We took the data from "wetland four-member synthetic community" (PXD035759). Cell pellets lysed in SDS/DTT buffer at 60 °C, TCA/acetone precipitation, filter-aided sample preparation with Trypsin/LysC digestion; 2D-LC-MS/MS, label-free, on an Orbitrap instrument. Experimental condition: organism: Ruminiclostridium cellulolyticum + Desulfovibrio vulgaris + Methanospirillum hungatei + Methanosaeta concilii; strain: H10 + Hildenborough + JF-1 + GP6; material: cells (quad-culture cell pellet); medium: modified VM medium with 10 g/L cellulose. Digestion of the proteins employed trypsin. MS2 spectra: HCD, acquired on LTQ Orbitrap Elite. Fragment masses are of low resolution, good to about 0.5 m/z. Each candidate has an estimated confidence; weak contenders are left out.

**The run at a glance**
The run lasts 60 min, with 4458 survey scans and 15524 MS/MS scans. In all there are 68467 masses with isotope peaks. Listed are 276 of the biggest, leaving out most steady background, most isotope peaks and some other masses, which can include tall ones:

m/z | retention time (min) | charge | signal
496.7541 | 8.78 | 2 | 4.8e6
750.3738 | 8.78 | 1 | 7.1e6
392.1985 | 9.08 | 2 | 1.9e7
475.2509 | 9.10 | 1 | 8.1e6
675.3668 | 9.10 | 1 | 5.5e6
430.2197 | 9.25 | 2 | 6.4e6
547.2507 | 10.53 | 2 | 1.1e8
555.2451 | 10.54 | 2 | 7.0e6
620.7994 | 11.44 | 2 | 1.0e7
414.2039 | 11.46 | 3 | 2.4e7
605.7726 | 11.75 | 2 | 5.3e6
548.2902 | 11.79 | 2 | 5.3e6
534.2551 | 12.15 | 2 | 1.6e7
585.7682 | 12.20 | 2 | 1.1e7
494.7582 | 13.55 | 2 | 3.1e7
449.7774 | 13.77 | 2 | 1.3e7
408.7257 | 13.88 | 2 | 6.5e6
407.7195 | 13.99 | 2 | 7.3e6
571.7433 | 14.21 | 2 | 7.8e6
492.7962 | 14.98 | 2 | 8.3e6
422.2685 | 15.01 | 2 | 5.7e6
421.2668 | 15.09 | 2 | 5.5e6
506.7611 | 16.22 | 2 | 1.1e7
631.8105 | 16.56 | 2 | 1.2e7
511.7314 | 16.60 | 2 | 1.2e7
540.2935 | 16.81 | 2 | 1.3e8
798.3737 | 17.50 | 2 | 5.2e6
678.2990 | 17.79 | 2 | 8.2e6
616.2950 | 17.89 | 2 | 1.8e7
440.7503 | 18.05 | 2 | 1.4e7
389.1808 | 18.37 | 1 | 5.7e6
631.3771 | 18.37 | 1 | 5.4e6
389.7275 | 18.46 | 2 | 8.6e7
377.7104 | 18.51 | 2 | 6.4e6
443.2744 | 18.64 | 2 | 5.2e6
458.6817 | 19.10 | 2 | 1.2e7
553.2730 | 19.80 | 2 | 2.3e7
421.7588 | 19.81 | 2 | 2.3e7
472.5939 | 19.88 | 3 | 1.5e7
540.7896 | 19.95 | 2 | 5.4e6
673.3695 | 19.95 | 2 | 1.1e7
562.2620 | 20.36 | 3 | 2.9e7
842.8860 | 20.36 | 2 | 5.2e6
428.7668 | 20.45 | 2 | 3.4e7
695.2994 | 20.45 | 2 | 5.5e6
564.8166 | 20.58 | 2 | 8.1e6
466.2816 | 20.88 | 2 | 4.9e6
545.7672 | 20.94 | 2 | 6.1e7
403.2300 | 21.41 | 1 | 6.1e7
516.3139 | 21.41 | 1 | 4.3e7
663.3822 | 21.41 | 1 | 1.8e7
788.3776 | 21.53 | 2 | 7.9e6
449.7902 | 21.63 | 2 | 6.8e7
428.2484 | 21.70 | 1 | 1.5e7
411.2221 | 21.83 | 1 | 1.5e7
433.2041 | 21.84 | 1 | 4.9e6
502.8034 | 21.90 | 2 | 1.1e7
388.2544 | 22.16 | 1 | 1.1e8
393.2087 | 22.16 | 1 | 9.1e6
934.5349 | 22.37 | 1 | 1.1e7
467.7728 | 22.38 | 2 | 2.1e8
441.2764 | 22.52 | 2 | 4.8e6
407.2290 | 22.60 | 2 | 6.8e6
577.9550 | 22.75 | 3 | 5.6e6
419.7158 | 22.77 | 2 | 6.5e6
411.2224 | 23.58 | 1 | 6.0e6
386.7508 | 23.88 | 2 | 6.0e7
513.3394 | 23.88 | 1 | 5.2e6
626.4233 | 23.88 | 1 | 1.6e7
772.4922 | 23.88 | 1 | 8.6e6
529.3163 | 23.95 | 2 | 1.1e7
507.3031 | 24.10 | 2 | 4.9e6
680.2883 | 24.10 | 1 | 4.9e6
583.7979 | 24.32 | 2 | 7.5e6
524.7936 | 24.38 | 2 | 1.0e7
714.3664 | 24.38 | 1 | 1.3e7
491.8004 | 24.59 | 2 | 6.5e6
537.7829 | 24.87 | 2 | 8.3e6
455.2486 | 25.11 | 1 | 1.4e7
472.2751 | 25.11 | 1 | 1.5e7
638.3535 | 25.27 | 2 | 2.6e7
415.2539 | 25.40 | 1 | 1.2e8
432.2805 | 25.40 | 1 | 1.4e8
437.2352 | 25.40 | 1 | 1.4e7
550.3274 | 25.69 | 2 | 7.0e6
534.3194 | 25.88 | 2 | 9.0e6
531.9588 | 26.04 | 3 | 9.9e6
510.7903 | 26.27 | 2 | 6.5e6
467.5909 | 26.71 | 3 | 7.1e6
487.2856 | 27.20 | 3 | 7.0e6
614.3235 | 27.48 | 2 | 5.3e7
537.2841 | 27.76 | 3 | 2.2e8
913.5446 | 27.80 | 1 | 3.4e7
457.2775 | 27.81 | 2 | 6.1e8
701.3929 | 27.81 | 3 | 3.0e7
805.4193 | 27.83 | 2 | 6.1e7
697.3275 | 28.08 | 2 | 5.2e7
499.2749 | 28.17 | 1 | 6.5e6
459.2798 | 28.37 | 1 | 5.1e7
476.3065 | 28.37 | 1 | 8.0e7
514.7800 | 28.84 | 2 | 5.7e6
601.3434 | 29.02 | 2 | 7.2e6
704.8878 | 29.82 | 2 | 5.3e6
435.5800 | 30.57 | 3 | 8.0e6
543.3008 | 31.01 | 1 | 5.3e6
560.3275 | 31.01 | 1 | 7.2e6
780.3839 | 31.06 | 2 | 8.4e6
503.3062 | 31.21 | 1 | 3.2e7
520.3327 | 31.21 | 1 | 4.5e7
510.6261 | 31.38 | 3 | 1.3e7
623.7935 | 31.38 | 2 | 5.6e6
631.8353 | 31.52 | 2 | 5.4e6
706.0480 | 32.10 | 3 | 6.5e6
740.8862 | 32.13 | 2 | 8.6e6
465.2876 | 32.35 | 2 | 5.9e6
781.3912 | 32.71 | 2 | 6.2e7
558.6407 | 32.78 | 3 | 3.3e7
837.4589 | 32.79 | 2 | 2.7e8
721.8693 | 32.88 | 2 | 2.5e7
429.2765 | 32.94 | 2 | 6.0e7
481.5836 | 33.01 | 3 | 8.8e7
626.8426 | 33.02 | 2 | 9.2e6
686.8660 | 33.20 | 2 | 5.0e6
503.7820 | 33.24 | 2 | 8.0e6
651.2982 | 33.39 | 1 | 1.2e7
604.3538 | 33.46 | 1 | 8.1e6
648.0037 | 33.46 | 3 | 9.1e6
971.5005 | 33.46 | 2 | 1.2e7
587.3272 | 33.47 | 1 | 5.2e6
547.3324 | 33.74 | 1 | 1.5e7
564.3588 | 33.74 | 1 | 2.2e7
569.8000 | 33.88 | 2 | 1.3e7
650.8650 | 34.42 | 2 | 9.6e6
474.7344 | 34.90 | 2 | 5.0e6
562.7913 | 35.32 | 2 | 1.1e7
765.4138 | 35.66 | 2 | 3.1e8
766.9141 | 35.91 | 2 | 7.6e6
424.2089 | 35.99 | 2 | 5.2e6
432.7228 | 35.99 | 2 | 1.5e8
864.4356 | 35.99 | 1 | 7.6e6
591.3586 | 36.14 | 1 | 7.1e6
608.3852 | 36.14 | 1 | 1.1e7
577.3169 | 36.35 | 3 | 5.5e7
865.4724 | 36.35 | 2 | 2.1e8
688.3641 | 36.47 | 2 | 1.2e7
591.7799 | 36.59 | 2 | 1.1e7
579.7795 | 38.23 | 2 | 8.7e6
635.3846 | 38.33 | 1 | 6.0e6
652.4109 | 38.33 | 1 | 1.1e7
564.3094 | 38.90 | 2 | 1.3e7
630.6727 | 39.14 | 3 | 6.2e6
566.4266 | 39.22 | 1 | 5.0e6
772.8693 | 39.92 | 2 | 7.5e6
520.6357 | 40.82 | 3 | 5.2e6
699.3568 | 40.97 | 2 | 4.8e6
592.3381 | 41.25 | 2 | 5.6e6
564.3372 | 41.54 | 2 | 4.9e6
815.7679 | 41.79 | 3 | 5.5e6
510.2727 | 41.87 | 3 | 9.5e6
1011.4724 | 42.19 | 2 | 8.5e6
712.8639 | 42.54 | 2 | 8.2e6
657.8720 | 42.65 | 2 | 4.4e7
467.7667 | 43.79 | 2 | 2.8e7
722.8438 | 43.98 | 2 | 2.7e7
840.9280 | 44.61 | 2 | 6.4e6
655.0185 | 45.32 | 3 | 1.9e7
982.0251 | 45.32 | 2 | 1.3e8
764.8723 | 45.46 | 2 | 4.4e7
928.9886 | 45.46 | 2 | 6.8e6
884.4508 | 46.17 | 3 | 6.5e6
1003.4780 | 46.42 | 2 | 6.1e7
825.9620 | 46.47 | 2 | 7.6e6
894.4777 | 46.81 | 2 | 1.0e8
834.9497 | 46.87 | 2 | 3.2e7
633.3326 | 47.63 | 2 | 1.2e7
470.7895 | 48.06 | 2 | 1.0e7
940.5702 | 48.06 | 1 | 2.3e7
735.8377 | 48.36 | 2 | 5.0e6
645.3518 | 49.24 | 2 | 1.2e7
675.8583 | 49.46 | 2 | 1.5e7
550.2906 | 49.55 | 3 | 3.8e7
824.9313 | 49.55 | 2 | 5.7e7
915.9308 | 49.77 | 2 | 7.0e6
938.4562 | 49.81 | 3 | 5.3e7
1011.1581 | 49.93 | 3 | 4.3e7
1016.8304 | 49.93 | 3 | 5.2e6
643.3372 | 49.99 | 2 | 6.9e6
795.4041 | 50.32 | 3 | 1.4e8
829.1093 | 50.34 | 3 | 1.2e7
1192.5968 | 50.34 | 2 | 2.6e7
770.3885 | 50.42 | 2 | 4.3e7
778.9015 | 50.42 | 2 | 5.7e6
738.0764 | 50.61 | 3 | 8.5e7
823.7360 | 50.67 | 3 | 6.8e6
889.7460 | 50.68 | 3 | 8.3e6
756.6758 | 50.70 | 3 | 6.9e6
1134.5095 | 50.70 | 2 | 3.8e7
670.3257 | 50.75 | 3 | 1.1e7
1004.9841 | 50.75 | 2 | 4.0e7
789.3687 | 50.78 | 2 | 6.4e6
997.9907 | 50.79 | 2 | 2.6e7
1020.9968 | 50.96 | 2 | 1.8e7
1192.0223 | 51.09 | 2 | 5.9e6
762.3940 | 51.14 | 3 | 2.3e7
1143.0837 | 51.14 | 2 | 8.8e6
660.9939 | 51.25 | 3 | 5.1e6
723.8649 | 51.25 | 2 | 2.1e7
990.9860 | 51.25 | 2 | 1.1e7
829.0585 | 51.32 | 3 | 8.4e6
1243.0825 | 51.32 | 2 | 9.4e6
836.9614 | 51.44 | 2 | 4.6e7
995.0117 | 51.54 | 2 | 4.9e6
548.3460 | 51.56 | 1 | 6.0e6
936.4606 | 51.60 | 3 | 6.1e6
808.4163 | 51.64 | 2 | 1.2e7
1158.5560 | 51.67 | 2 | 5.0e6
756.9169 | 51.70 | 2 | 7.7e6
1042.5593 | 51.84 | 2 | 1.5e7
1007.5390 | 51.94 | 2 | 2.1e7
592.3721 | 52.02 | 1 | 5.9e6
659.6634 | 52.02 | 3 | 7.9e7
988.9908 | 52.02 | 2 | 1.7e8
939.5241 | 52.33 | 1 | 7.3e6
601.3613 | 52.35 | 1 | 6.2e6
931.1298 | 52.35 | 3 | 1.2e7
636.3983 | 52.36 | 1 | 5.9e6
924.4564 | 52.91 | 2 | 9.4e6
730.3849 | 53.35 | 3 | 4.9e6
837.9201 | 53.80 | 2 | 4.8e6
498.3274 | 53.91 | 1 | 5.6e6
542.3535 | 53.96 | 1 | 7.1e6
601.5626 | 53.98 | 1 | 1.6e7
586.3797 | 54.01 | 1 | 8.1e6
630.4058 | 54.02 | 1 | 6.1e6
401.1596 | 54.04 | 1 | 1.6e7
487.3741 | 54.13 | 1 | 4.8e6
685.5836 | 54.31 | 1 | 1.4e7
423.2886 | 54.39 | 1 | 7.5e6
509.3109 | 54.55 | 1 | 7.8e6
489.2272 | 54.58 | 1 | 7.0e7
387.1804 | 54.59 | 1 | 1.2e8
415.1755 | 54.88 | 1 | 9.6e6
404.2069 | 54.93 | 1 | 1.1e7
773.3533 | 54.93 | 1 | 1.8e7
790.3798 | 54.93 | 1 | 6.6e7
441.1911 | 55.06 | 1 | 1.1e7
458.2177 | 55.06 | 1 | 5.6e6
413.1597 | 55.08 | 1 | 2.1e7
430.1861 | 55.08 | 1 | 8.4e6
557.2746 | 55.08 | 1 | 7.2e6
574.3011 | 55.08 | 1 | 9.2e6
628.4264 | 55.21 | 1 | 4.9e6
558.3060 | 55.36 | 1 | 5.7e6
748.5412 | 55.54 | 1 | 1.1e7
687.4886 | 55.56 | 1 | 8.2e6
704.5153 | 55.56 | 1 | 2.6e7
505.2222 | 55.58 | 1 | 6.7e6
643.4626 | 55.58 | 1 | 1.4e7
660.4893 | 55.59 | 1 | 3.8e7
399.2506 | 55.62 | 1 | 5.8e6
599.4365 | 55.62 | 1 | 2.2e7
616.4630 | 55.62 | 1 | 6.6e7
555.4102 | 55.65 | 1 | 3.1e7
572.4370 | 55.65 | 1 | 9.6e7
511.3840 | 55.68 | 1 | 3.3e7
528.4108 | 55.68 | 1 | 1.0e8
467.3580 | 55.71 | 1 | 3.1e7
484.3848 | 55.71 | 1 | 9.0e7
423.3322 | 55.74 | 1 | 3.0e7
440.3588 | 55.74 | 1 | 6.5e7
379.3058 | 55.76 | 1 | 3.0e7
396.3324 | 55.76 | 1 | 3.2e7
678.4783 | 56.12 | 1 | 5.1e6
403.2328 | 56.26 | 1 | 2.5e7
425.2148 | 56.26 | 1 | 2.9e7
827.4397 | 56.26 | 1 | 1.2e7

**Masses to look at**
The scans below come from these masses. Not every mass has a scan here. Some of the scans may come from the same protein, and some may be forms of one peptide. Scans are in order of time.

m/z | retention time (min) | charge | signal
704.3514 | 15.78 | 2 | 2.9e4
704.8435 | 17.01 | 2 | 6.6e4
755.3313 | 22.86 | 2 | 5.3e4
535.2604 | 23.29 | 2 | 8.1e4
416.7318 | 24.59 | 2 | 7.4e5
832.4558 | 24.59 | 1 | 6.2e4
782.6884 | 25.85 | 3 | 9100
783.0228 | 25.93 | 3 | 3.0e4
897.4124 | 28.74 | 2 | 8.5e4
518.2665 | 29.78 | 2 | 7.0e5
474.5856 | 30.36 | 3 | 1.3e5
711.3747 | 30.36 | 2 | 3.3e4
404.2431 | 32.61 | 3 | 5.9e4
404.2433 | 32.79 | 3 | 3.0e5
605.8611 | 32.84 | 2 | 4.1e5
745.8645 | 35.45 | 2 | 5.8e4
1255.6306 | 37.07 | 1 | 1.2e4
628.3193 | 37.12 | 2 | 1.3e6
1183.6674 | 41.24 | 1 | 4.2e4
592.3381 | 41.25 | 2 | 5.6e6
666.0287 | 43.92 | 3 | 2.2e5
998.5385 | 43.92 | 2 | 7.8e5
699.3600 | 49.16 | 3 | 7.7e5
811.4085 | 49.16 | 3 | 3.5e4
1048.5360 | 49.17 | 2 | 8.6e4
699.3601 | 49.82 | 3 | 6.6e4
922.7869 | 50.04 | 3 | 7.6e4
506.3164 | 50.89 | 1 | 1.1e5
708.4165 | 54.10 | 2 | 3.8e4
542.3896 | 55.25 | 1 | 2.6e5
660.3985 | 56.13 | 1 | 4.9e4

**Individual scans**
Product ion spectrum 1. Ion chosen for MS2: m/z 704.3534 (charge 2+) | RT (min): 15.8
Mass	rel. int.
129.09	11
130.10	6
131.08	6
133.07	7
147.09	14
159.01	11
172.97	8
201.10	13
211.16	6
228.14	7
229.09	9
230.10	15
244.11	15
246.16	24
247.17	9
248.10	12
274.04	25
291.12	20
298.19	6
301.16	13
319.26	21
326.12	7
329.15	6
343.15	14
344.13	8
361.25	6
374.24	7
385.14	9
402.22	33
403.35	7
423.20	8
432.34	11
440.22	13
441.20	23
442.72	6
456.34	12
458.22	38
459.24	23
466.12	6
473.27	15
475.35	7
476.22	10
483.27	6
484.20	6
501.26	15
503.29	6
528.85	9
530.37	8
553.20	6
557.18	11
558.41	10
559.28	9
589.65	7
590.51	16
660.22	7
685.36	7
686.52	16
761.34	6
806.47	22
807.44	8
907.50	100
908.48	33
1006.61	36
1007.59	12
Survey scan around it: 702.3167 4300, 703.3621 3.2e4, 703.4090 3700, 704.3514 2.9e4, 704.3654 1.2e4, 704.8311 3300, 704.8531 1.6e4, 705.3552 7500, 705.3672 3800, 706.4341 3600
Marked peaks:
ion	m/z
y1-H2O+	129.09
a2+	131.08
y1+	147.09
b2+	159.01
y2-H2O+	230.10
a3+	246.16
y2+	248.10
b3+	274.04
y3-H2O+	301.16
y3+	319.26
a4+	374.24
b4-NH3+	385.14
b4+	402.22
b4+ isotope	403.35
y4+	432.34
a5+	473.27
b5-H2O+	483.27
b5+	501.26
y5+	503.29
y6+	590.51
b7-H2O+	685.36
y8+	806.47
y8+ isotope	807.44
y9+	907.50
y9+ isotope	908.48
y10+	1006.61
y10+ isotope	1007.59
Assignment: TGDQVTTDSAIATK (0.99)
Protein: Isocitrate dehydrogenase [NADP] (Ccel_2576, B8I6R2)

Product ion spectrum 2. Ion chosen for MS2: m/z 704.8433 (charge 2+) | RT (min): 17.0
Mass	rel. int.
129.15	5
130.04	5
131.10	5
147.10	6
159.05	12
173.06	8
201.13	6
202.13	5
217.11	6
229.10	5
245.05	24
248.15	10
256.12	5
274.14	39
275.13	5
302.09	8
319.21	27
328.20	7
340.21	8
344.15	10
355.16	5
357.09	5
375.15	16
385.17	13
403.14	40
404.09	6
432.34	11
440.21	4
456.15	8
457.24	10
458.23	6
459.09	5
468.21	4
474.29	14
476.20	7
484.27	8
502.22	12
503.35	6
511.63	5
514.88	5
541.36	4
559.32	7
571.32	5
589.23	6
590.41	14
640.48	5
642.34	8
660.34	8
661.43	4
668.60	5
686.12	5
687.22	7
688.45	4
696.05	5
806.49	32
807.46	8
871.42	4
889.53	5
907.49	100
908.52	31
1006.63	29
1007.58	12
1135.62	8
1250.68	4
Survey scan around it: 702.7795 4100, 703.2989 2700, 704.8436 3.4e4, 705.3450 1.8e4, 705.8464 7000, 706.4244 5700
Against scan 1, the neutral mass is about 0.98 Da heavier. The peaks in common include that scan's y2+, y3+, y4+, y5+, y6+, y8+, y9+ and y10+.
Marked peaks:
ion	m/z
y1-H2O+	129.15
y1-NH3+	130.04
a2+	131.10
y1+	147.10
b2+	159.05
y2+	248.15
b3-H2O+	256.12
b3+	274.14
y3+	319.21
y7-H2O++	344.15
a4+	375.15
b4-H2O+	385.17
b4+	403.14
b4+ isotope	404.09
y4+	432.34
a5+	474.29
b5-H2O+	484.27
b5+	502.22
y5+	503.35
y6+	590.41
b7-NH3+	687.22
parent-H2O++	696.05
y8+	806.49
y8+ isotope	807.46
y9-H2O+	889.53
y9+	907.49
y9+ isotope	908.52
y10+	1006.63
y10+ isotope	1007.58
y11+	1135.62
y12+	1250.68
Assignment: TGDQ(deam)VTTDSAIATK (0.99)
Protein: Isocitrate dehydrogenase [NADP] (Ccel_2576, B8I6R2)

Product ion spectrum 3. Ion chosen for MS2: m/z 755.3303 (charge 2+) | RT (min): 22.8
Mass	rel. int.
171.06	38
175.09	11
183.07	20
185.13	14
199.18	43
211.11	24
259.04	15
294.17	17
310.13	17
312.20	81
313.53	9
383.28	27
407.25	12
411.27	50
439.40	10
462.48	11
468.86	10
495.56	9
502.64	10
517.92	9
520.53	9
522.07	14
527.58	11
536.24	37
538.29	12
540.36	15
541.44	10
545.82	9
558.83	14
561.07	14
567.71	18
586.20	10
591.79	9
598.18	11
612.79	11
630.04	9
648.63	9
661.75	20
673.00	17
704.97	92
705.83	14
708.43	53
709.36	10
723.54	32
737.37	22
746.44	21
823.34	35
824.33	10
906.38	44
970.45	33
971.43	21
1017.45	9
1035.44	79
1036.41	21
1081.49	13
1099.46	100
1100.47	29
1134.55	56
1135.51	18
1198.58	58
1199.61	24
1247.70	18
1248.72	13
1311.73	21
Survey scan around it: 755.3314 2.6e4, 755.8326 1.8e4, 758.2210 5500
Marked peaks:
ion	m/z
a2+	171.06
y1+	175.09
b2+	199.18
b3-H2O+	294.17
b3+	312.20
a4+	383.28
y3+	407.25
b4+	411.27
y4+	536.24
b5+	540.36
y12++	704.97
y6+	708.43
y6+ isotope	709.36
parent-H2O++	746.44
y7+	823.34
y7+ isotope	824.33
y8+	970.45
y8+ isotope	971.43
y9-H2O+	1081.49
y9+	1099.46
y9+ isotope	1100.47
y10+	1198.58
y10+ isotope	1199.61
y11+	1311.73
Assignment: TPLVEM(ox)DGDEMTR (0.99)
Protein: Isocitrate dehydrogenase [NADP] (Ccel_2576, B8I6R2)

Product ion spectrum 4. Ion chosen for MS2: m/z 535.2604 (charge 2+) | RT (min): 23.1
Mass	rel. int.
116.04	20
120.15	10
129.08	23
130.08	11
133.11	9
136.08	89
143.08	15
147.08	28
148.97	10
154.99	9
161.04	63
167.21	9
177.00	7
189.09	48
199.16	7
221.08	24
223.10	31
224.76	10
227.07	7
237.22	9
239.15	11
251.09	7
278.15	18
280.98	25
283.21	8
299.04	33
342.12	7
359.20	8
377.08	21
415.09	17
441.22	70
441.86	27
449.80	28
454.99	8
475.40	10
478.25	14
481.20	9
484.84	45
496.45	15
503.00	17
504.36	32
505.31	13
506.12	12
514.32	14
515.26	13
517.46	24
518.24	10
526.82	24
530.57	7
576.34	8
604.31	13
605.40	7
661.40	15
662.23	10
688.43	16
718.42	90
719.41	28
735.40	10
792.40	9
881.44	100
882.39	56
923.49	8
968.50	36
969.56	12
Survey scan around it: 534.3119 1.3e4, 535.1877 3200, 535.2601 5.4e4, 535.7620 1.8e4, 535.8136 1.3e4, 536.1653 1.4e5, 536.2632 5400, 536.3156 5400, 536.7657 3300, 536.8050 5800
Marked peaks:
ion	m/z
imm. F	120.15
y1-H2O+	129.08
imm. Y	136.08
y1+	147.08
a2+	161.04
b2+	189.09
y2+	278.15
y3-H2O+	359.20
y3+	377.08
y7++	441.22
y8++	484.84
y4+	514.32
y5+	661.40
y6+	718.42
y6+ isotope	719.41
b7+	792.40
y7+	881.44
y7+ isotope	882.39
b8+	923.49
y8+	968.50
y8+ isotope	969.56
Assignment: TSYGFHVMK (0.99)
Protein: PpiC-type peptidyl-prolyl cis-trans isomerase (Ccel_0751, B8I7X2)

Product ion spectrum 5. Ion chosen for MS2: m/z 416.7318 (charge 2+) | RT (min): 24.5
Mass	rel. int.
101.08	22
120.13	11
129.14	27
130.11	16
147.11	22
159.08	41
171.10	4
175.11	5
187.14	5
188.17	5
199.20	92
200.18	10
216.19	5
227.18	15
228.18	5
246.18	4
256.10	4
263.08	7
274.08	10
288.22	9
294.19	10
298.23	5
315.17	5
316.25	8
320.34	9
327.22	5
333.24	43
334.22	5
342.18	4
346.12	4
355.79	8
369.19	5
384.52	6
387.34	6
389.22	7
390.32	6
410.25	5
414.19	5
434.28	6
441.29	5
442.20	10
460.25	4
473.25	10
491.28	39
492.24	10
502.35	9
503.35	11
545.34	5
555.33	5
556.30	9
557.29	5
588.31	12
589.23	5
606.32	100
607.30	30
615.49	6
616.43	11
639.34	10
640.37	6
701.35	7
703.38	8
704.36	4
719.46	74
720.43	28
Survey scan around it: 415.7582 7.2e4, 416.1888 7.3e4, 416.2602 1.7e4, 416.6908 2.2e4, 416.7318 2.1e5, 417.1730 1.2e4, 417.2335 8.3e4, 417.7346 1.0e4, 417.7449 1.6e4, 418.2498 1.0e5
Marked peaks:
ion	m/z
y1-H2O+	129.14
y1+	147.11
imm. W	159.08
a2+	199.20
b2+	227.18
y4++	246.18
y2-H2O+	315.17
y2-NH3+	316.25
y2+	333.24
b3+	342.18
y3+	434.28
y4-H2O+	473.25
y4+	491.28
y4+ isotope	492.24
y5-H2O+	588.31
y5+	606.32
y5+ isotope	607.30
y6-H2O+	701.35
y6+	719.46
y6+ isotope	720.43
Assignment: ILDGTWK (0.98)
Protein: Basic membrane lipoprotein (Ccel_1406, B8I1G2)

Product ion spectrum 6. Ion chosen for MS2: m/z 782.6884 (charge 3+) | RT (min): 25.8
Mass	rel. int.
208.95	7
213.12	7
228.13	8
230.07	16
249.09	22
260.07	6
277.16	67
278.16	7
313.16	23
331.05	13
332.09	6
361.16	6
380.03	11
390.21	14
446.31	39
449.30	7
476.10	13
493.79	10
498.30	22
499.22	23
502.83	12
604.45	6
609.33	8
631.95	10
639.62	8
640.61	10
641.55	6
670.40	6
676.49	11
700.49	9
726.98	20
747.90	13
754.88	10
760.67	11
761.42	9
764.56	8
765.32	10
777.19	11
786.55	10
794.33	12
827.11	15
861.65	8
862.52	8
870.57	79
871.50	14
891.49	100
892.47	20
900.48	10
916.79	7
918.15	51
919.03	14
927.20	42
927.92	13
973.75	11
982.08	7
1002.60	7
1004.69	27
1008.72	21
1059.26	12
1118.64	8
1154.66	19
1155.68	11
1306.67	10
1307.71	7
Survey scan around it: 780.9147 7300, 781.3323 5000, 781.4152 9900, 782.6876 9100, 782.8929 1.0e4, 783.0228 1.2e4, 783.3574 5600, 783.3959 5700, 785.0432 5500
Marked peaks:
ion	m/z
b2-NH3+	213.12
b2+	230.07
b3-H2O+	313.16
b3+	331.05
b4-H2O+	476.10
y4+	499.22
y14++	747.90
y7+	786.55
y16++	827.11
y17++	870.57
y8+	900.48
y18-H2O++	918.15
y18++	927.20
y19++	1008.72
y20++	1059.26
y10+	1118.64
y12+	1306.67
y12+ isotope	1307.71
Assignment: DNTYLSSASTSTSMNSSISQHK (0.99)
Protein: Stage 0 sporulation protein A homolog (Ccel_1894, B8I399)

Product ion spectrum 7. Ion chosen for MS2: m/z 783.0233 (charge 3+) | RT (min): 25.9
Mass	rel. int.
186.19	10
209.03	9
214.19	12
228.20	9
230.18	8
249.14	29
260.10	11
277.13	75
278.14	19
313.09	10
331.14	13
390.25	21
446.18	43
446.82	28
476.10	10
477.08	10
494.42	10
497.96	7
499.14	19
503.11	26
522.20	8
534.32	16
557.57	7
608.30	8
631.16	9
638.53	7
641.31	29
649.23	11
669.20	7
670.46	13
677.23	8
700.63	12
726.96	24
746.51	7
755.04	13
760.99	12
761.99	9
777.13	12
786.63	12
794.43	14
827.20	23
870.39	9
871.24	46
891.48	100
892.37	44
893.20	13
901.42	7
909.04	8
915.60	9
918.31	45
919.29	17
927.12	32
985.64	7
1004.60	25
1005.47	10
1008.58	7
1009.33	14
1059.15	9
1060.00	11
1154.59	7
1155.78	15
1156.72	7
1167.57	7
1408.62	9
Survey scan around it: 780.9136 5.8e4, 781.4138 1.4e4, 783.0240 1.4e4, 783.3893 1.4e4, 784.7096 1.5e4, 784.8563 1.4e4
Marked peaks:
ion	m/z
b2+	230.18
b3-H2O+	313.09
b3+	331.14
b4-H2O+	476.10
y4+ or y14+++	499.14
b6-NH3+	677.23
y7+	786.63
y16++	827.20
y17++	870.39
b18-H2O++	915.60
y18++	927.12
y19++	1008.58
y20++	1059.15
Assignment: DNTYLSSASTSTSMNSSISQHK as its M+1 isotope (0.90)
Protein: Stage 0 sporulation protein A homolog (Ccel_1894, B8I399)

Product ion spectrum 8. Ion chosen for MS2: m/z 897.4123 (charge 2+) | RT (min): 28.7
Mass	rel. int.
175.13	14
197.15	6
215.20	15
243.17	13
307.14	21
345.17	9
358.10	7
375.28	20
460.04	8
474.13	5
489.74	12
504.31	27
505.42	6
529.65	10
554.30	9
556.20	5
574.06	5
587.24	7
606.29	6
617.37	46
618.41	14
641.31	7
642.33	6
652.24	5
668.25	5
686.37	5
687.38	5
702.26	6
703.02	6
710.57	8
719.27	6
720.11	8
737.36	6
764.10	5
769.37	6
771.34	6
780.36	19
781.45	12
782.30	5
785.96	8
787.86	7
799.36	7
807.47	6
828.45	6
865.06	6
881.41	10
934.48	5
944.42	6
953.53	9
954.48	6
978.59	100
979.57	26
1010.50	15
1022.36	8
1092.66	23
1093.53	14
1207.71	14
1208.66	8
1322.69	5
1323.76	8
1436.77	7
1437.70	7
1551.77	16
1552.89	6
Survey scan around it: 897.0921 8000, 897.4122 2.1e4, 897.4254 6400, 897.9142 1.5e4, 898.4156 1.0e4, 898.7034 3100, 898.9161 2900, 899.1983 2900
Marked peaks:
ion	m/z
y1+	175.13
a2+	215.20
b2+	243.17
b3+	358.10
y3+	375.28
y8++	489.74
y4+	504.31
y4+ isotope	505.42
b5+	587.24
y5+	617.37
y5+ isotope	618.41
b6+	702.26
y6+	780.36
y6+ isotope	781.45
b7-NH3+	799.36
y7+	881.41
y8+	978.59
y8+ isotope	979.57
y9+	1092.66
y9+ isotope	1093.53
y10+	1207.71
y10+ isotope	1208.66
y11+	1322.69
y12+	1436.77
y12+ isotope	1437.70
y13+	1551.77
y13+ isotope	1552.89
Assignment: IEDNDDNPTYIETVR (0.99)
Protein: Stage 0 sporulation protein A homolog (Ccel_2106, B8I418)

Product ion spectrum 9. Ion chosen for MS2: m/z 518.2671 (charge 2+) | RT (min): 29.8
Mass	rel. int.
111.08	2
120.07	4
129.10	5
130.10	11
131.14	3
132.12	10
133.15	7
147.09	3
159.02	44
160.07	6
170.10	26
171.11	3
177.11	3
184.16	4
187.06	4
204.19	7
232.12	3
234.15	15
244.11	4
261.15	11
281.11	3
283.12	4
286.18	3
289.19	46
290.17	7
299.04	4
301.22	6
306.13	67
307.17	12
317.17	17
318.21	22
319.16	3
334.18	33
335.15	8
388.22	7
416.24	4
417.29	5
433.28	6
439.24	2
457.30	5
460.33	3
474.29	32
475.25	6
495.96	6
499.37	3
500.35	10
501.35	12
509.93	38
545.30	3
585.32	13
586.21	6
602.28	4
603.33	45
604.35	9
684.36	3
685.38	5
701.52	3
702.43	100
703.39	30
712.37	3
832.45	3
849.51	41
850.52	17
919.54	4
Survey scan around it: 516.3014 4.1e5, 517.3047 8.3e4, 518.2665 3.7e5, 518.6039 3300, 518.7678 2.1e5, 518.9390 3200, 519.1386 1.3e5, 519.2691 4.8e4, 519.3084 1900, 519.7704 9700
Marked peaks:
ion	m/z
imm. F	120.07
y1-H2O+	129.10
y1-NH3+	130.10
y1+	147.09
y2-NH3+	187.06
y2+	204.19
y3-NH3+	301.22
a2+	306.13
b2-NH3+	317.17
y3+	318.21
b2+	334.18
y4+	417.29
b3+	433.28
y5-NH3+	457.30
y5+	474.29
y5+ isotope	475.25
y6-H2O+	585.32
y6-H2O+ isotope	586.21
y6+	603.33
y6+ isotope	604.35
y7-H2O+	684.36
y7-NH3+	685.38
y7+	702.43
y7+ isotope	703.39
y8+	849.51
y8+ isotope	850.52
Assignment: WFVEGVNGK (0.95)
Protein: Basic membrane lipoprotein (Ccel_1406, B8I1G2)

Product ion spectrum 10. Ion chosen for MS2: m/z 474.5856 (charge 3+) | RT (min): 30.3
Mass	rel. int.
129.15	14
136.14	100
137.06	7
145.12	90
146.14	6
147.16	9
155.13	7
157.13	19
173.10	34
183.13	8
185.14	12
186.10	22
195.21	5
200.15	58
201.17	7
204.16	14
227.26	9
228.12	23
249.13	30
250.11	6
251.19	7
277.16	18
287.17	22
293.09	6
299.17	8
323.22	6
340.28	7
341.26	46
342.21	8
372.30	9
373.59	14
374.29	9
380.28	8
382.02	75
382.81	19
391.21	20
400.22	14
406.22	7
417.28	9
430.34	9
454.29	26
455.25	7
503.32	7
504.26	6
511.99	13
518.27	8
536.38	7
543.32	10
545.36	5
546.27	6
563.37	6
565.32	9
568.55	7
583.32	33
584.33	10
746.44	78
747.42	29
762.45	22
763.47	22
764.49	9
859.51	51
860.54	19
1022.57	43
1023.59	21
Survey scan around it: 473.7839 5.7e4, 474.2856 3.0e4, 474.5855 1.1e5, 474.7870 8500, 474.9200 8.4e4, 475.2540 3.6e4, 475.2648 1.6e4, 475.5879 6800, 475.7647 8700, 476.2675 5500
Marked peaks:
ion	m/z
y1-H2O+	129.15
imm. Y	136.14
a2+	145.12
y1+	147.16
b2-H2O+	155.13
b2+	173.10
y2-H2O+	186.10
y2+	204.16
b3+	287.17
y3-H2O+	323.22
y3+	341.26
a4+	372.30
b4+	400.22
y10+++	417.28
y7++	430.34
y4+	454.29
y4+ isotope	455.25
y8++	511.99
b5-H2O+	545.36
b5-NH3+	546.27
b5+	563.37
y5-H2O+	565.32
y9++	568.55
y5+	583.32
y5+ isotope	584.33
y6+	746.44
y6+ isotope	747.42
y7+	859.51
y7+ isotope	860.54
y8+	1022.57
y8+ isotope	1023.59
Assignment: TANLYLYEIHGK (0.99)
Protein: Endonuclease III (nth, B8I392)

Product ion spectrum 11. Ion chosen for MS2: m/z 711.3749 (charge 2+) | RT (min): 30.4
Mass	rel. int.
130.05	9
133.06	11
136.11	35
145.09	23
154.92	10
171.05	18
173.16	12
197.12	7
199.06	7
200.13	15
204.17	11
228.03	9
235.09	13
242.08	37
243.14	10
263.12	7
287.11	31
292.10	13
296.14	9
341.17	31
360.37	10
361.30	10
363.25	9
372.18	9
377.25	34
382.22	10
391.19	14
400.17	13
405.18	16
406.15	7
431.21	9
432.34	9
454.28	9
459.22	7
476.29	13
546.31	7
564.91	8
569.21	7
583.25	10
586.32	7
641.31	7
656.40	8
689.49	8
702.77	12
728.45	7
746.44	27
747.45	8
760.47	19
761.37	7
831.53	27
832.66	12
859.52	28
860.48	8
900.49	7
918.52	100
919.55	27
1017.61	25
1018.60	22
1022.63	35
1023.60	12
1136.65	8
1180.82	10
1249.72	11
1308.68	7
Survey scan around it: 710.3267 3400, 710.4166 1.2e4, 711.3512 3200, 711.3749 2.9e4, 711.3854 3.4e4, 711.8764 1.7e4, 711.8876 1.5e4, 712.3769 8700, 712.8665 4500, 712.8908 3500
Same neutral mass as scan 10, at another charge and at about the same time. The peaks in common include that scan's b4+, y2+, y3+, y4+, y5+, y6+, y7+ and y8+.
Marked peaks:
ion	m/z
y1-NH3+	130.05
imm. Y	136.11
a2+	145.09
b2+	173.16
y2+	204.17
b3+	287.11
y3+	341.17
a4+	372.18
b4-H2O+	382.22
b4+	400.17
y4+	454.28
b5-NH3+	546.31
y5+	583.25
y6-H2O+	728.45
y6+	746.44
y6+ isotope	747.45
y7+	859.52
y7+ isotope	860.48
y8+	1022.63
y8+ isotope	1023.60
y10+	1249.72
Assignment: TANLYLYEIHGK (0.99)
Protein: Endonuclease III (nth, B8I392)

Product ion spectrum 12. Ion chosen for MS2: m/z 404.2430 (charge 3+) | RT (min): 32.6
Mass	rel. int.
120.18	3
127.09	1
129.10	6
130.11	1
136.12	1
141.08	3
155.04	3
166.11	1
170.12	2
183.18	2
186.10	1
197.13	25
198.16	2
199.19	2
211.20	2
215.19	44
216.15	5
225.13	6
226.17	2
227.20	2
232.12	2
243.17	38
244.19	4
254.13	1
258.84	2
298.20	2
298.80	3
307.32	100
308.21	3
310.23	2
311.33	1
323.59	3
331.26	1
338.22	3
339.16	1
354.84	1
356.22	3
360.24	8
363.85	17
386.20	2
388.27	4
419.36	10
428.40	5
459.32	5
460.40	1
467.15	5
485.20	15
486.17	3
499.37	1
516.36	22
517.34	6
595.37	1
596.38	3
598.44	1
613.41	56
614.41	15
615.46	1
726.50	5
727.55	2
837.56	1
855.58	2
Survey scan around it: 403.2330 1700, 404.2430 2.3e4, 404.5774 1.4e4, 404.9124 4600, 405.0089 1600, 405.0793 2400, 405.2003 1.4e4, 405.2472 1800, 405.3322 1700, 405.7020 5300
Marked peaks:
ion	m/z
y1-H2O+	129.10
a2+	215.19
b2-H2O+	225.13
b2+	243.17
y5++	258.84
y6++	307.32
b3-H2O+	338.22
b3+	356.22
y3+	360.24
y7++	363.85
y8-H2O++	419.36
y8++	428.40
y4+	459.32
y4+ isotope	460.40
b4+	485.20
b4+ isotope	486.17
y5+	516.36
y5+ isotope	517.34
y6-NH3+	596.38
y6+	613.41
y6+ isotope	614.41
y7+	726.50
y7+ isotope	727.55
y8+	855.58
Assignment: ELLELPGVGRK (0.99)
Protein: Endonuclease III (nth, B8I392)

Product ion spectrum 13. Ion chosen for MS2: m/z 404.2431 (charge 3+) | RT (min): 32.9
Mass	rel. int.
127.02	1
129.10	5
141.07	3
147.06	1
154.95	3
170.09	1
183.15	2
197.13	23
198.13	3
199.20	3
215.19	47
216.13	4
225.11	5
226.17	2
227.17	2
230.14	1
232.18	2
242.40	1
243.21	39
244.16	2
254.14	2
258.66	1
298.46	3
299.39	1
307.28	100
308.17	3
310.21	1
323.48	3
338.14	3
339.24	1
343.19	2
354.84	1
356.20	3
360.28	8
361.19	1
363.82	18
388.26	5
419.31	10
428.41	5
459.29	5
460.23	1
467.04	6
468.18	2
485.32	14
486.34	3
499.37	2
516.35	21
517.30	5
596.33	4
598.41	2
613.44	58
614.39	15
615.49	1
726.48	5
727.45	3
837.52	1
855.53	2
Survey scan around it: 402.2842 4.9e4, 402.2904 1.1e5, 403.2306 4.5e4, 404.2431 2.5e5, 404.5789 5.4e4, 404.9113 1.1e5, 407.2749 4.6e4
The same precursor as scan 12 and at about the same time. Shared peaks include scan 12's y4+, y5+, y6+, y6++, y7+, y7++, y8+ and y8++.
Marked peaks:
ion	m/z
y1-H2O+	129.10
a2+	215.19
b2-H2O+	225.11
b2+	243.21
y6++	307.28
b3+	356.20
y3+	360.28
y3+ isotope	361.19
y7++	363.82
y8-H2O++	419.31
y8++	428.41
y4+	459.29
y4+ isotope	460.23
b4+	485.32
b4+ isotope	486.34
y5+	516.35
y5+ isotope	517.30
b5+	598.41
y6+	613.44
y6+ isotope	614.39
y7+	726.48
y7+ isotope	727.45
y8+	855.53
Assignment: ELLELPGVGRK (0.99)
Protein: Endonuclease III (nth, B8I392)

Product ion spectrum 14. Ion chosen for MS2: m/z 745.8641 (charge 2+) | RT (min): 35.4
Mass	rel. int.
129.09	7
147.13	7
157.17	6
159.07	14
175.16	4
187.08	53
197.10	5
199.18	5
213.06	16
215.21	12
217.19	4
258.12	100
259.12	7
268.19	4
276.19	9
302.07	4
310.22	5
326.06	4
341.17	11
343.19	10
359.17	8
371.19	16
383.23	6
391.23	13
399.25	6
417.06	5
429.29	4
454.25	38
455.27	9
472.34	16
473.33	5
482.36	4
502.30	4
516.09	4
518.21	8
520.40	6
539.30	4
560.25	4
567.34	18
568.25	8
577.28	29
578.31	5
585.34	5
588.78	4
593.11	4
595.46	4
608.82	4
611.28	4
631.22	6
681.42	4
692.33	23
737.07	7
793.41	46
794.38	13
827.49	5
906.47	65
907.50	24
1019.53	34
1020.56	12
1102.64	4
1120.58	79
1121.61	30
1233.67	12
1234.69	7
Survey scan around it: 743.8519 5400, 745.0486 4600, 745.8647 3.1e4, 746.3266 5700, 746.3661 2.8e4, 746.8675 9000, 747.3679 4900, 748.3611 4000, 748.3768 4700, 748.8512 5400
Marked peaks:
ion	m/z
y1-H2O+	129.09
y1+	147.13
a2+	159.07
b2+	187.08
b3+	258.12
y2+	276.19
a4+	343.19
b4+	371.19
y3+	391.23
b5+	472.34
b5+ isotope	473.33
y4-H2O+	502.30
y4+	520.40
y5-NH3+	560.25
b6-H2O+	567.34
y5+	577.28
y5+ isotope	578.31
b6+	585.34
b7-NH3+	681.42
y6+	692.33
parent-H2O++	737.07
y7+	793.41
y7+ isotope	794.38
y8+	906.47
y8+ isotope	907.50
y9+	1019.53
y9+ isotope	1020.56
y10-H2O+	1102.64
y10+	1120.58
y10+ isotope	1121.61
y11+	1233.67
y11+ isotope	1234.69
Assignment: N(deam)AAITIITDGEDEK (0.98)
Protein: Phosphocarrier, HPr family (Ccel_0806, B8I8F1)

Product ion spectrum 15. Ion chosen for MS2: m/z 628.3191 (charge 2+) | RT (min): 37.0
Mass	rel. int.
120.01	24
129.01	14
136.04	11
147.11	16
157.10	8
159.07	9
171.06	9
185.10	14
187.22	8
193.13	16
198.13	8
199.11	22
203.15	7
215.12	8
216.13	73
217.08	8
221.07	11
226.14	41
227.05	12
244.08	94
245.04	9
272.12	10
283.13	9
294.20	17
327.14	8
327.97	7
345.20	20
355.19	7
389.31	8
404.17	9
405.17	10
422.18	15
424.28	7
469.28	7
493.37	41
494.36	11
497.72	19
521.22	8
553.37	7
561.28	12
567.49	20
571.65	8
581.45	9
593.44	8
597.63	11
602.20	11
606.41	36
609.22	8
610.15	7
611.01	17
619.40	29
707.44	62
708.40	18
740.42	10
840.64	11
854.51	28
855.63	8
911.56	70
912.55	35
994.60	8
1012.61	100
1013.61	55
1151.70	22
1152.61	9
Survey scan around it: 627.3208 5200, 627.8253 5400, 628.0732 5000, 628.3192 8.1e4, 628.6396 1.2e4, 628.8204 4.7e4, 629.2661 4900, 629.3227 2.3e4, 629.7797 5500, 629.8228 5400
Marked peaks:
ion	m/z
imm. F	120.01
y1+	147.11
a2+	216.13
b2-H2O+	226.14
b2+	244.08
y2+	294.20
b3-H2O+	327.14
b3+	345.20
y3-H2O+	404.17
y3-NH3+	405.17
y3+	422.18
y4+	493.37
y4+ isotope	494.36
a5+	521.22
y5+	606.41
parent-H2O++	619.40
y6+	707.44
y6+ isotope	708.40
y7+	854.51
y7+ isotope	855.63
y8+	911.56
y8+ isotope	912.55
y9-H2O+	994.60
y9+	1012.61
y9+ isotope	1013.61
Assignment: NETGFTLAQFK (0.99)
Protein: PpiC-type peptidyl-prolyl cis-trans isomerase (Ccel_0751, B8I7X2)

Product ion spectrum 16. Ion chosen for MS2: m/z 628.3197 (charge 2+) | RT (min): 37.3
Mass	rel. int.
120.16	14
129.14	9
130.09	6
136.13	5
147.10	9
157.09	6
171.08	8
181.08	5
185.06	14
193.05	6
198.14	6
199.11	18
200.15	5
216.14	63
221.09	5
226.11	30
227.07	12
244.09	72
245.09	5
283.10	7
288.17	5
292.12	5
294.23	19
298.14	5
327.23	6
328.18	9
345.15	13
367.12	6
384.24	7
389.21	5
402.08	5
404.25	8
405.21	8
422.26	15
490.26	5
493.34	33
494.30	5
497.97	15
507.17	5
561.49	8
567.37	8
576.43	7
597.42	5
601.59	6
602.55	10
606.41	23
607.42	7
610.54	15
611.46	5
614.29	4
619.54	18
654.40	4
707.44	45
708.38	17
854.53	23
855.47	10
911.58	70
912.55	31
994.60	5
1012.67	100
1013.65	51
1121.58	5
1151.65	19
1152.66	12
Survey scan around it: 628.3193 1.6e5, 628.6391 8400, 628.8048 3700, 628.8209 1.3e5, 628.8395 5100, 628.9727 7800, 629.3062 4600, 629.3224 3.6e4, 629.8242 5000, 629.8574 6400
The same precursor as scan 15 and at about the same time. Shared peaks include that scan's y2+, y3+, y4+, y5+, y6+, y7+, y8+ and y9+.
Marked peaks:
ion	m/z
imm. F	120.16
y1-H2O+	129.14
y1+	147.10
a2+	216.14
b2-H2O+	226.11
b2+	244.09
y2+	294.23
b3-H2O+	327.23
b3-NH3+	328.18
b3+	345.15
b4-H2O+	384.24
b4+	402.08
y3-H2O+	404.25
y3-NH3+	405.21
y3+	422.26
y4+	493.34
y4+ isotope	494.30
y9-H2O++	497.97
y5+	606.41
y5+ isotope	607.42
parent-H2O++	619.54
y6+	707.44
y6+ isotope	708.38
y7+	854.53
y7+ isotope	855.47
y8+	911.58
y8+ isotope	912.55
y9-H2O+	994.60
y9+	1012.67
y9+ isotope	1013.65
Assignment: NETGFTLAQFK (0.99)
Protein: PpiC-type peptidyl-prolyl cis-trans isomerase (Ccel_0751, B8I7X2)

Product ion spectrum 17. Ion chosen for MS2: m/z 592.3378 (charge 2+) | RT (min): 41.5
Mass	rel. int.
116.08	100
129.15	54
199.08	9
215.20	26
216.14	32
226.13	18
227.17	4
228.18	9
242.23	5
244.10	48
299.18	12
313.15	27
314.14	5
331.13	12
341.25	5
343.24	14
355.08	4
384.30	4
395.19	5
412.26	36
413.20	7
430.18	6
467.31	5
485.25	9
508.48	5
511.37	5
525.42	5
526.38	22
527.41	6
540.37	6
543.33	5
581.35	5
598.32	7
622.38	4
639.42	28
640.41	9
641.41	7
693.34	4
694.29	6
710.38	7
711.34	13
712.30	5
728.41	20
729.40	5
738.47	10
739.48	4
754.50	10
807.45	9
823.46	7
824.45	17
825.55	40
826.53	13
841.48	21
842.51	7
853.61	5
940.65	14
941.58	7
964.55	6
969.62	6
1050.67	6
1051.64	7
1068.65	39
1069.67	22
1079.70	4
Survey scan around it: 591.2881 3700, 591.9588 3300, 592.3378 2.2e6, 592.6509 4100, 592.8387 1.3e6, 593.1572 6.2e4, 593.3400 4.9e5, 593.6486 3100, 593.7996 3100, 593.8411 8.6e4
Marked peaks:
ion	m/z
y1+	116.08
y2+	215.20
a2+	216.14
b2-H2O+	226.13
b2+	244.10
b3-H2O+	313.15
b3+	331.13
y3+	343.24
b4-H2O+	412.26
b4+	430.18
b9++	485.25
b5-H2O+	525.42
b5+	543.33
b6-H2O+	639.42
b6-H2O+ isotope	640.41
b7-H2O+	710.38
b7-NH3+	711.34
b7-NH3+ isotope	712.30
b7+	728.41
b7+ isotope	729.40
y7+	754.50
b8-H2O+	823.46
b8-NH3+	824.45
b8+	841.48
b8+ isotope	842.51
y8+	853.61
y9+	940.65
b9+	969.62
b10-H2O+	1050.67
b10+	1068.65
y10+	1069.67
Assignment: NESVLNAIKVP (0.99)
Protein: PpiC-type peptidyl-prolyl cis-trans isomerase (Ccel_0751, B8I7X2)

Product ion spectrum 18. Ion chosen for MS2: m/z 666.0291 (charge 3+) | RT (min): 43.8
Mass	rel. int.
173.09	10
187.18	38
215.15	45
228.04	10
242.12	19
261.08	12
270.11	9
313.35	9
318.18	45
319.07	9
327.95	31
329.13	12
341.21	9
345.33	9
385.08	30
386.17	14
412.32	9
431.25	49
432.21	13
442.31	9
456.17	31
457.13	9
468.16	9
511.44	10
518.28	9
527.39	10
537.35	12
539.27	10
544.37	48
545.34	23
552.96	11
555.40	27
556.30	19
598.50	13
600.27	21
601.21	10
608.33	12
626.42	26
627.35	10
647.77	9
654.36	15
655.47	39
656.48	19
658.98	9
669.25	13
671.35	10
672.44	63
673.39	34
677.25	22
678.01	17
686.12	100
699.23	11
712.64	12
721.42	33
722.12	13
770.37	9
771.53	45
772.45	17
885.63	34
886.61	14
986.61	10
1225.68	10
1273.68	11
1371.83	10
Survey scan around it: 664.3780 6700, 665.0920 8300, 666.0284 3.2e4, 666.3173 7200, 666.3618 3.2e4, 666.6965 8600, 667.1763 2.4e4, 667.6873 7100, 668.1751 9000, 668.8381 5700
Marked peaks:
ion	m/z
a2+	187.18
b2+	215.15
y3+	261.08
y4+	318.18
y5+	431.25
y5+ isotope	432.21
b4+	456.17
b4+ isotope	457.13
y6-NH3+ or a5+	527.39
b5-H2O+	537.35
y6+	544.37
y6+ isotope	545.34
b5+	555.40
b6+	626.42
b6+ isotope	627.35
y7+	672.44
y7+ isotope	673.39
y14++	686.12
y15++	721.42
y8+	771.53
y8+ isotope	772.45
y9+	885.63
y9+ isotope	886.61
y10+	986.61
b12+	1225.68
y13+	1273.68
Assignment: TLLQVAPGDDTNVQILGGGK (0.99)
Protein: Methyl-coenzyme M reductase subunit beta (mcrB, F4BXY4, Methanothrix soehngenii)

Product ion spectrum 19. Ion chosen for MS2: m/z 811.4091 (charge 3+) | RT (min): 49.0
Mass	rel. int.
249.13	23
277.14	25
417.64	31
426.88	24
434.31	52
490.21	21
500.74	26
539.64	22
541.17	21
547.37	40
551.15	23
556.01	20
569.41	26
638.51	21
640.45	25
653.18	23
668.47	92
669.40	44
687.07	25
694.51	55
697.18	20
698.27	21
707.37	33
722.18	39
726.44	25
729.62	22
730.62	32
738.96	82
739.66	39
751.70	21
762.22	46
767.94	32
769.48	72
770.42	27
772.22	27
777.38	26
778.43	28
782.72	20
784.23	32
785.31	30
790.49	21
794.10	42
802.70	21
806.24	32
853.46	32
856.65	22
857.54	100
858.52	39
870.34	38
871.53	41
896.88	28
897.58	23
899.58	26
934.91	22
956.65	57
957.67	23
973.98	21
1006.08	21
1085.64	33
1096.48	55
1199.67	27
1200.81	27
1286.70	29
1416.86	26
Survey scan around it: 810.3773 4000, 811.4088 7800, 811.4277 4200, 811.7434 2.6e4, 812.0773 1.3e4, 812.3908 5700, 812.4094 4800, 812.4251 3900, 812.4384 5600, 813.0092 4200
Marked peaks:
ion	m/z
y4+	434.31
y5+	547.37
b5+	569.41
a6+	640.45
b6+	668.47
b6+ isotope	669.40
y6+	694.51
b13++	738.96
b7+	769.48
b7+ isotope	770.42
b8-NH3+	853.46
y7+	857.54
y7+ isotope	858.52
y8+	956.65
y8+ isotope	957.67
y9+	1085.64
y10+	1199.67
y11+	1286.70
Assignment: NRLNAVTTM(ox)ESNEVYFISTVK (0.99)
Protein: Bacterial Pleckstrin homology domain-containing protein (Ccel_0393, B8I5W1)

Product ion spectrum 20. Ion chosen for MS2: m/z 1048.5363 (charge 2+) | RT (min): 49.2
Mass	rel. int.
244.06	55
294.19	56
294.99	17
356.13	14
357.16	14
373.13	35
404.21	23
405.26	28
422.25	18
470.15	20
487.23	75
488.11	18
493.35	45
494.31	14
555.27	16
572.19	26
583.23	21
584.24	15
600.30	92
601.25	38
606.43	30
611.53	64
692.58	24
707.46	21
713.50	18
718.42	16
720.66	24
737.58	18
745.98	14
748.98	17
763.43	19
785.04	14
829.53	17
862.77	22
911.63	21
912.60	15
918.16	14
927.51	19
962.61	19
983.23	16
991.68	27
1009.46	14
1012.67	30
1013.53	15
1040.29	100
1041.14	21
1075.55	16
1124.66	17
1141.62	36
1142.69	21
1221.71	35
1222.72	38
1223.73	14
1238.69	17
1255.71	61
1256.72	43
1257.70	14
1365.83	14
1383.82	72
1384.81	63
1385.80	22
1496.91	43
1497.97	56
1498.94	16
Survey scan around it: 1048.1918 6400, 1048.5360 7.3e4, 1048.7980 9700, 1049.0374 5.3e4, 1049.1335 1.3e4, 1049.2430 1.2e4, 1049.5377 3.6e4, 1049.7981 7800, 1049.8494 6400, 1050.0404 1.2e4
Compared with scan 16, this peptide measures about 840.43 Da heavier. Recurring here: scan 16's y2+, y3+, y4+, y5+, y6+, y8+ and y9+.
Marked peaks:
ion	m/z
b2+	244.06
y2+	294.19
b3-NH3+	356.13
b3+	373.13
y3-H2O+	404.21
y3-NH3+	405.26
y3+	422.25
b4-NH3+	470.15
b4+	487.23
b4+ isotope	488.11
y4+	493.35
y4+ isotope	494.31
b5-NH3+	583.23
b5+	600.30
b5+ isotope	601.25
y5+	606.43
y12++	692.58
y6+	707.46
b6+	713.50
b13++	745.98
y13++	748.98
y15++	862.77
y8+	911.63
y8+ isotope	912.60
y16-H2O++	918.16
a8+	927.51
y9+	1012.67
y9+ isotope	1013.53
y10-NH3+	1124.66
y10+	1141.62
y10+ isotope	1142.69
y11-NH3+	1238.69
y11+	1255.71
y11+ isotope	1256.72
y12+	1383.82
y12+ isotope	1384.81
y13+	1496.91
Assignment: DQENIIKNETGFTLAQFK (0.99)
Protein: PpiC-type peptidyl-prolyl cis-trans isomerase (Ccel_0751, B8I7X2)

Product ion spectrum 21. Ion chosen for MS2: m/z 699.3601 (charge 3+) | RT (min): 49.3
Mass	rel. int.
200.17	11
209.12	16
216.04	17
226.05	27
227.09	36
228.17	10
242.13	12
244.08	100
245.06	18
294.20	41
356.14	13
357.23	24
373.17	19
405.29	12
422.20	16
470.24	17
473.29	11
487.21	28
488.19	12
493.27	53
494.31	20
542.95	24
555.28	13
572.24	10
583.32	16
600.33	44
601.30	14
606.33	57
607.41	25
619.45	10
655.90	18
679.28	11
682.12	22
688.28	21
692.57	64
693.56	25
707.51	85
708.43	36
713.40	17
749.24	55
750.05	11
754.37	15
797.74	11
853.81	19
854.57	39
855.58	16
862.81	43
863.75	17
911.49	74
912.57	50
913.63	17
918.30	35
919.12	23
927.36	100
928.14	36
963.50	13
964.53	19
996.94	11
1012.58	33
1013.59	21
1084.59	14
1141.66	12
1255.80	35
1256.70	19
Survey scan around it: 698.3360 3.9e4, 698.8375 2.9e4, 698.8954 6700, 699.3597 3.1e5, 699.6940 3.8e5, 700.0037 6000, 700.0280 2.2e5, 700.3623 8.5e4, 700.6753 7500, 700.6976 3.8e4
Same neutral mass as scan 20, at another charge and at about the same time. Recurring here: that scan's y6+, y8+, y9+, y10+, y11+, y12++, y13++ and y15++.
Marked peaks:
ion	m/z
a2+	216.04
b2-H2O+	226.05
b2-NH3+	227.09
b2+	244.08
y2+	294.20
b3-NH3+	356.14
b3+	373.17
y3-NH3+	405.29
y3+	422.20
b4+	487.21
b4+ isotope	488.19
y4+	493.27
y4+ isotope	494.31
b9++	542.95
b5-NH3+	583.32
b5+	600.33
b5+ isotope	601.30
y5+	606.33
y5+ isotope	607.41
y11-H2O++	619.45
y12++	692.57
y6+	707.51
y6+ isotope	708.43
b6+	713.40
y13++	749.24
y7+	854.57
y7+ isotope	855.58
y15++	862.81
y8+	911.49
y8+ isotope	912.57
y16++	927.36
y9+	1012.58
y9+ isotope	1013.59
b9+	1084.59
y10+	1141.66
y11+	1255.80
y11+ isotope	1256.70
Assignment: DQENIIKNETGFTLAQFK (0.99)
Protein: PpiC-type peptidyl-prolyl cis-trans isomerase (Ccel_0751, B8I7X2)

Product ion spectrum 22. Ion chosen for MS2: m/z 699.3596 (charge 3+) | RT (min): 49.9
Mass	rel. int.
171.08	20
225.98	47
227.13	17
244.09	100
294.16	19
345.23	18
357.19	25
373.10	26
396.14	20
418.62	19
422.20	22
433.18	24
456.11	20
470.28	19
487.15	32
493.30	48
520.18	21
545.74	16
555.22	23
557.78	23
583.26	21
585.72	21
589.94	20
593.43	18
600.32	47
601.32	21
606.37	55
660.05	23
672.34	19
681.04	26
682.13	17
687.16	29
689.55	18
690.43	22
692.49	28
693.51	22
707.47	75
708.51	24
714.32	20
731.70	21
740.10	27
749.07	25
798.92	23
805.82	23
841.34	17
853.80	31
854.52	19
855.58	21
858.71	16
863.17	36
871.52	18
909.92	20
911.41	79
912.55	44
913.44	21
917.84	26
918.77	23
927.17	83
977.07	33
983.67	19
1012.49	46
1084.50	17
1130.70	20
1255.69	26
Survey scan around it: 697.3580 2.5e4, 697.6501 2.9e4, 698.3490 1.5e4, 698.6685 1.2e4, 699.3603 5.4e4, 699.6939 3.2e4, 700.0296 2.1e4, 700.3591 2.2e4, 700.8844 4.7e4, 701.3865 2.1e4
Same neutral mass as scan 20, in a different charge state. Shared peaks include scan 20's y4+, y5+, y6+, y8+, y9+, y11+, y12++ and y13++.
Marked peaks:
ion	m/z
b2+	244.09
y2+	294.16
b3+	373.10
y3+	422.20
b4+	487.15
y4+	493.30
b5-NH3+	583.26
b10++	593.43
b5+	600.32
b5+ isotope	601.32
y5+	606.37
y6-NH3+	690.43
y12++	692.49
y6+	707.47
y6+ isotope	708.51
y13-H2O++	740.10
y13++	749.07
b7+	841.34
y7+	854.52
y8+	911.41
y8+ isotope	912.55
y16++	927.17
y9+	1012.49
b9+	1084.50
y11+	1255.69
Assignment: DQENIIKNETGFTLAQFK (0.99)
Protein: PpiC-type peptidyl-prolyl cis-trans isomerase (Ccel_0751, B8I7X2)

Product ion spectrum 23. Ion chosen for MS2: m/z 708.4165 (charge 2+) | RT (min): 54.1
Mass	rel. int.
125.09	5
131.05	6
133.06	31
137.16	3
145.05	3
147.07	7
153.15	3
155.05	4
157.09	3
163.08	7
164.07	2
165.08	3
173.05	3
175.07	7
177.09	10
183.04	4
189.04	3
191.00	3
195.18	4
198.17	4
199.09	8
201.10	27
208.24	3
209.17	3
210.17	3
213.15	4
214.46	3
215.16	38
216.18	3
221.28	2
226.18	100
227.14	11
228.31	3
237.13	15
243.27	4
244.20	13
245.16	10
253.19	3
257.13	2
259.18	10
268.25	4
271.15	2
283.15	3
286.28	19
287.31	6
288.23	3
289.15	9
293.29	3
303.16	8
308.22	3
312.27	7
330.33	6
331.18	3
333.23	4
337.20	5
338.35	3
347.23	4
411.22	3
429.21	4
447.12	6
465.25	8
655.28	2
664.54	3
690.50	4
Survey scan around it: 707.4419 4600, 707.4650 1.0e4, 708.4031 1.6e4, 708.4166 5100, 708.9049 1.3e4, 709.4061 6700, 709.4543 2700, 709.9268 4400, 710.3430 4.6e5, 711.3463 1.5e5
Marked peaks: none
Assignment: not identified

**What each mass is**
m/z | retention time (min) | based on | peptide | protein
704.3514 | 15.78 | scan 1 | TGDQVTTDSAIATK | Isocitrate dehydrogenase [NADP] (B8I6R2)
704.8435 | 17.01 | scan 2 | TGDQ(deam)VTTDSAIATK | Isocitrate dehydrogenase [NADP] (B8I6R2)
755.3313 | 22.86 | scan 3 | TPLVEM(ox)DGDEMTR | Isocitrate dehydrogenase [NADP] (B8I6R2)
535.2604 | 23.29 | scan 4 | TSYGFHVMK | PpiC-type peptidyl-prolyl cis-trans isomerase (B8I7X2)
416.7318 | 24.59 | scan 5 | ILDGTWK | Basic membrane lipoprotein (B8I1G2)
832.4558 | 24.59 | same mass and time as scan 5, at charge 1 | ILDGTWK | Basic membrane lipoprotein (B8I1G2)
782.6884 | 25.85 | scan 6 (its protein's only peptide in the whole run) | DNTYLSSASTSTSMNSSISQHK | Stage 0 sporulation protein A homolog (B8I399) (rests on one peptide)
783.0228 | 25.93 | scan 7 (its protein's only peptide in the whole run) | DNTYLSSASTSTSMNSSISQHK as its M+1 isotope | Stage 0 sporulation protein A homolog (B8I399) (rests on one peptide)
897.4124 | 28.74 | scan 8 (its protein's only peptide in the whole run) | IEDNDDNPTYIETVR | Stage 0 sporulation protein A homolog (B8I418) (rests on one peptide)
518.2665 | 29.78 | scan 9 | WFVEGVNGK | Basic membrane lipoprotein (B8I1G2)
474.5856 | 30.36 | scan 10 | TANLYLYEIHGK | nth
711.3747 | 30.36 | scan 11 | TANLYLYEIHGK | nth
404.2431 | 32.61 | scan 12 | ELLELPGVGRK | nth
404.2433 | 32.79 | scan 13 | ELLELPGVGRK | nth
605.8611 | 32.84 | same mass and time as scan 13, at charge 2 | ELLELPGVGRK | nth
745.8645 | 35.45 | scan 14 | N(deam)AAITIITDGEDEK | Phosphocarrier, HPr family (B8I8F1)
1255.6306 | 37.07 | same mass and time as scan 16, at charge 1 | NETGFTLAQFK | PpiC-type peptidyl-prolyl cis-trans isomerase (B8I7X2)
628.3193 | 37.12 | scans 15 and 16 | NETGFTLAQFK | PpiC-type peptidyl-prolyl cis-trans isomerase (B8I7X2)
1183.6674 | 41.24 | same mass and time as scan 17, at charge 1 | NESVLNAIKVP | PpiC-type peptidyl-prolyl cis-trans isomerase (B8I7X2)
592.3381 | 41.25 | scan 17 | NESVLNAIKVP | PpiC-type peptidyl-prolyl cis-trans isomerase (B8I7X2)
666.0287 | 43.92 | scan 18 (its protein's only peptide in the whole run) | TLLQVAPGDDTNVQILGGGK | mcrB (rests on one peptide)
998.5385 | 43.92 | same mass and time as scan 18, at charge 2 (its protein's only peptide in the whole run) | TLLQVAPGDDTNVQILGGGK | mcrB (rests on one peptide)
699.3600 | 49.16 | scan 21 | DQENIIKNETGFTLAQFK | PpiC-type peptidyl-prolyl cis-trans isomerase (B8I7X2)
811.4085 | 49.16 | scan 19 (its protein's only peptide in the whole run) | NRLNAVTTM(ox)ESNEVYFISTVK | Bacterial Pleckstrin homology domain-containing protein (B8I5W1) (rests on one peptide)
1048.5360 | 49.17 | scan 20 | DQENIIKNETGFTLAQFK | PpiC-type peptidyl-prolyl cis-trans isomerase (B8I7X2)
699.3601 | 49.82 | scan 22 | DQENIIKNETGFTLAQFK | PpiC-type peptidyl-prolyl cis-trans isomerase (B8I7X2)
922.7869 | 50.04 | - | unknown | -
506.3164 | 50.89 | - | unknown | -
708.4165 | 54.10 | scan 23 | unknown | -
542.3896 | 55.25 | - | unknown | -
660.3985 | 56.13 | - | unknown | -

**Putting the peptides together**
- Scans 1, 2 and 3: 2 peptides of Isocitrate dehydrogenase [NADP] (Ccel_2576, B8I6R2). These scans cover residues 8-20 and 52-65 of its 402 residues.
- Scans 4, 15, 16, 17, 20, 21 and 22: 4 peptides of PpiC-type peptidyl-prolyl cis-trans isomerase (Ccel_0751, B8I7X2). These scans cover residues 137-154, 288-296 and 337-347 of its 347 residues.
- Scans 5 and 9: 2 peptides of Basic membrane lipoprotein (Ccel_1406, B8I1G2). These scans cover residues 295-301 and 375-383 of its 386 residues.
- Scans 10, 11, 12 and 13: 2 peptides of Endonuclease III (nth, B8I392). These scans cover residues 111-133 of its 210 residues.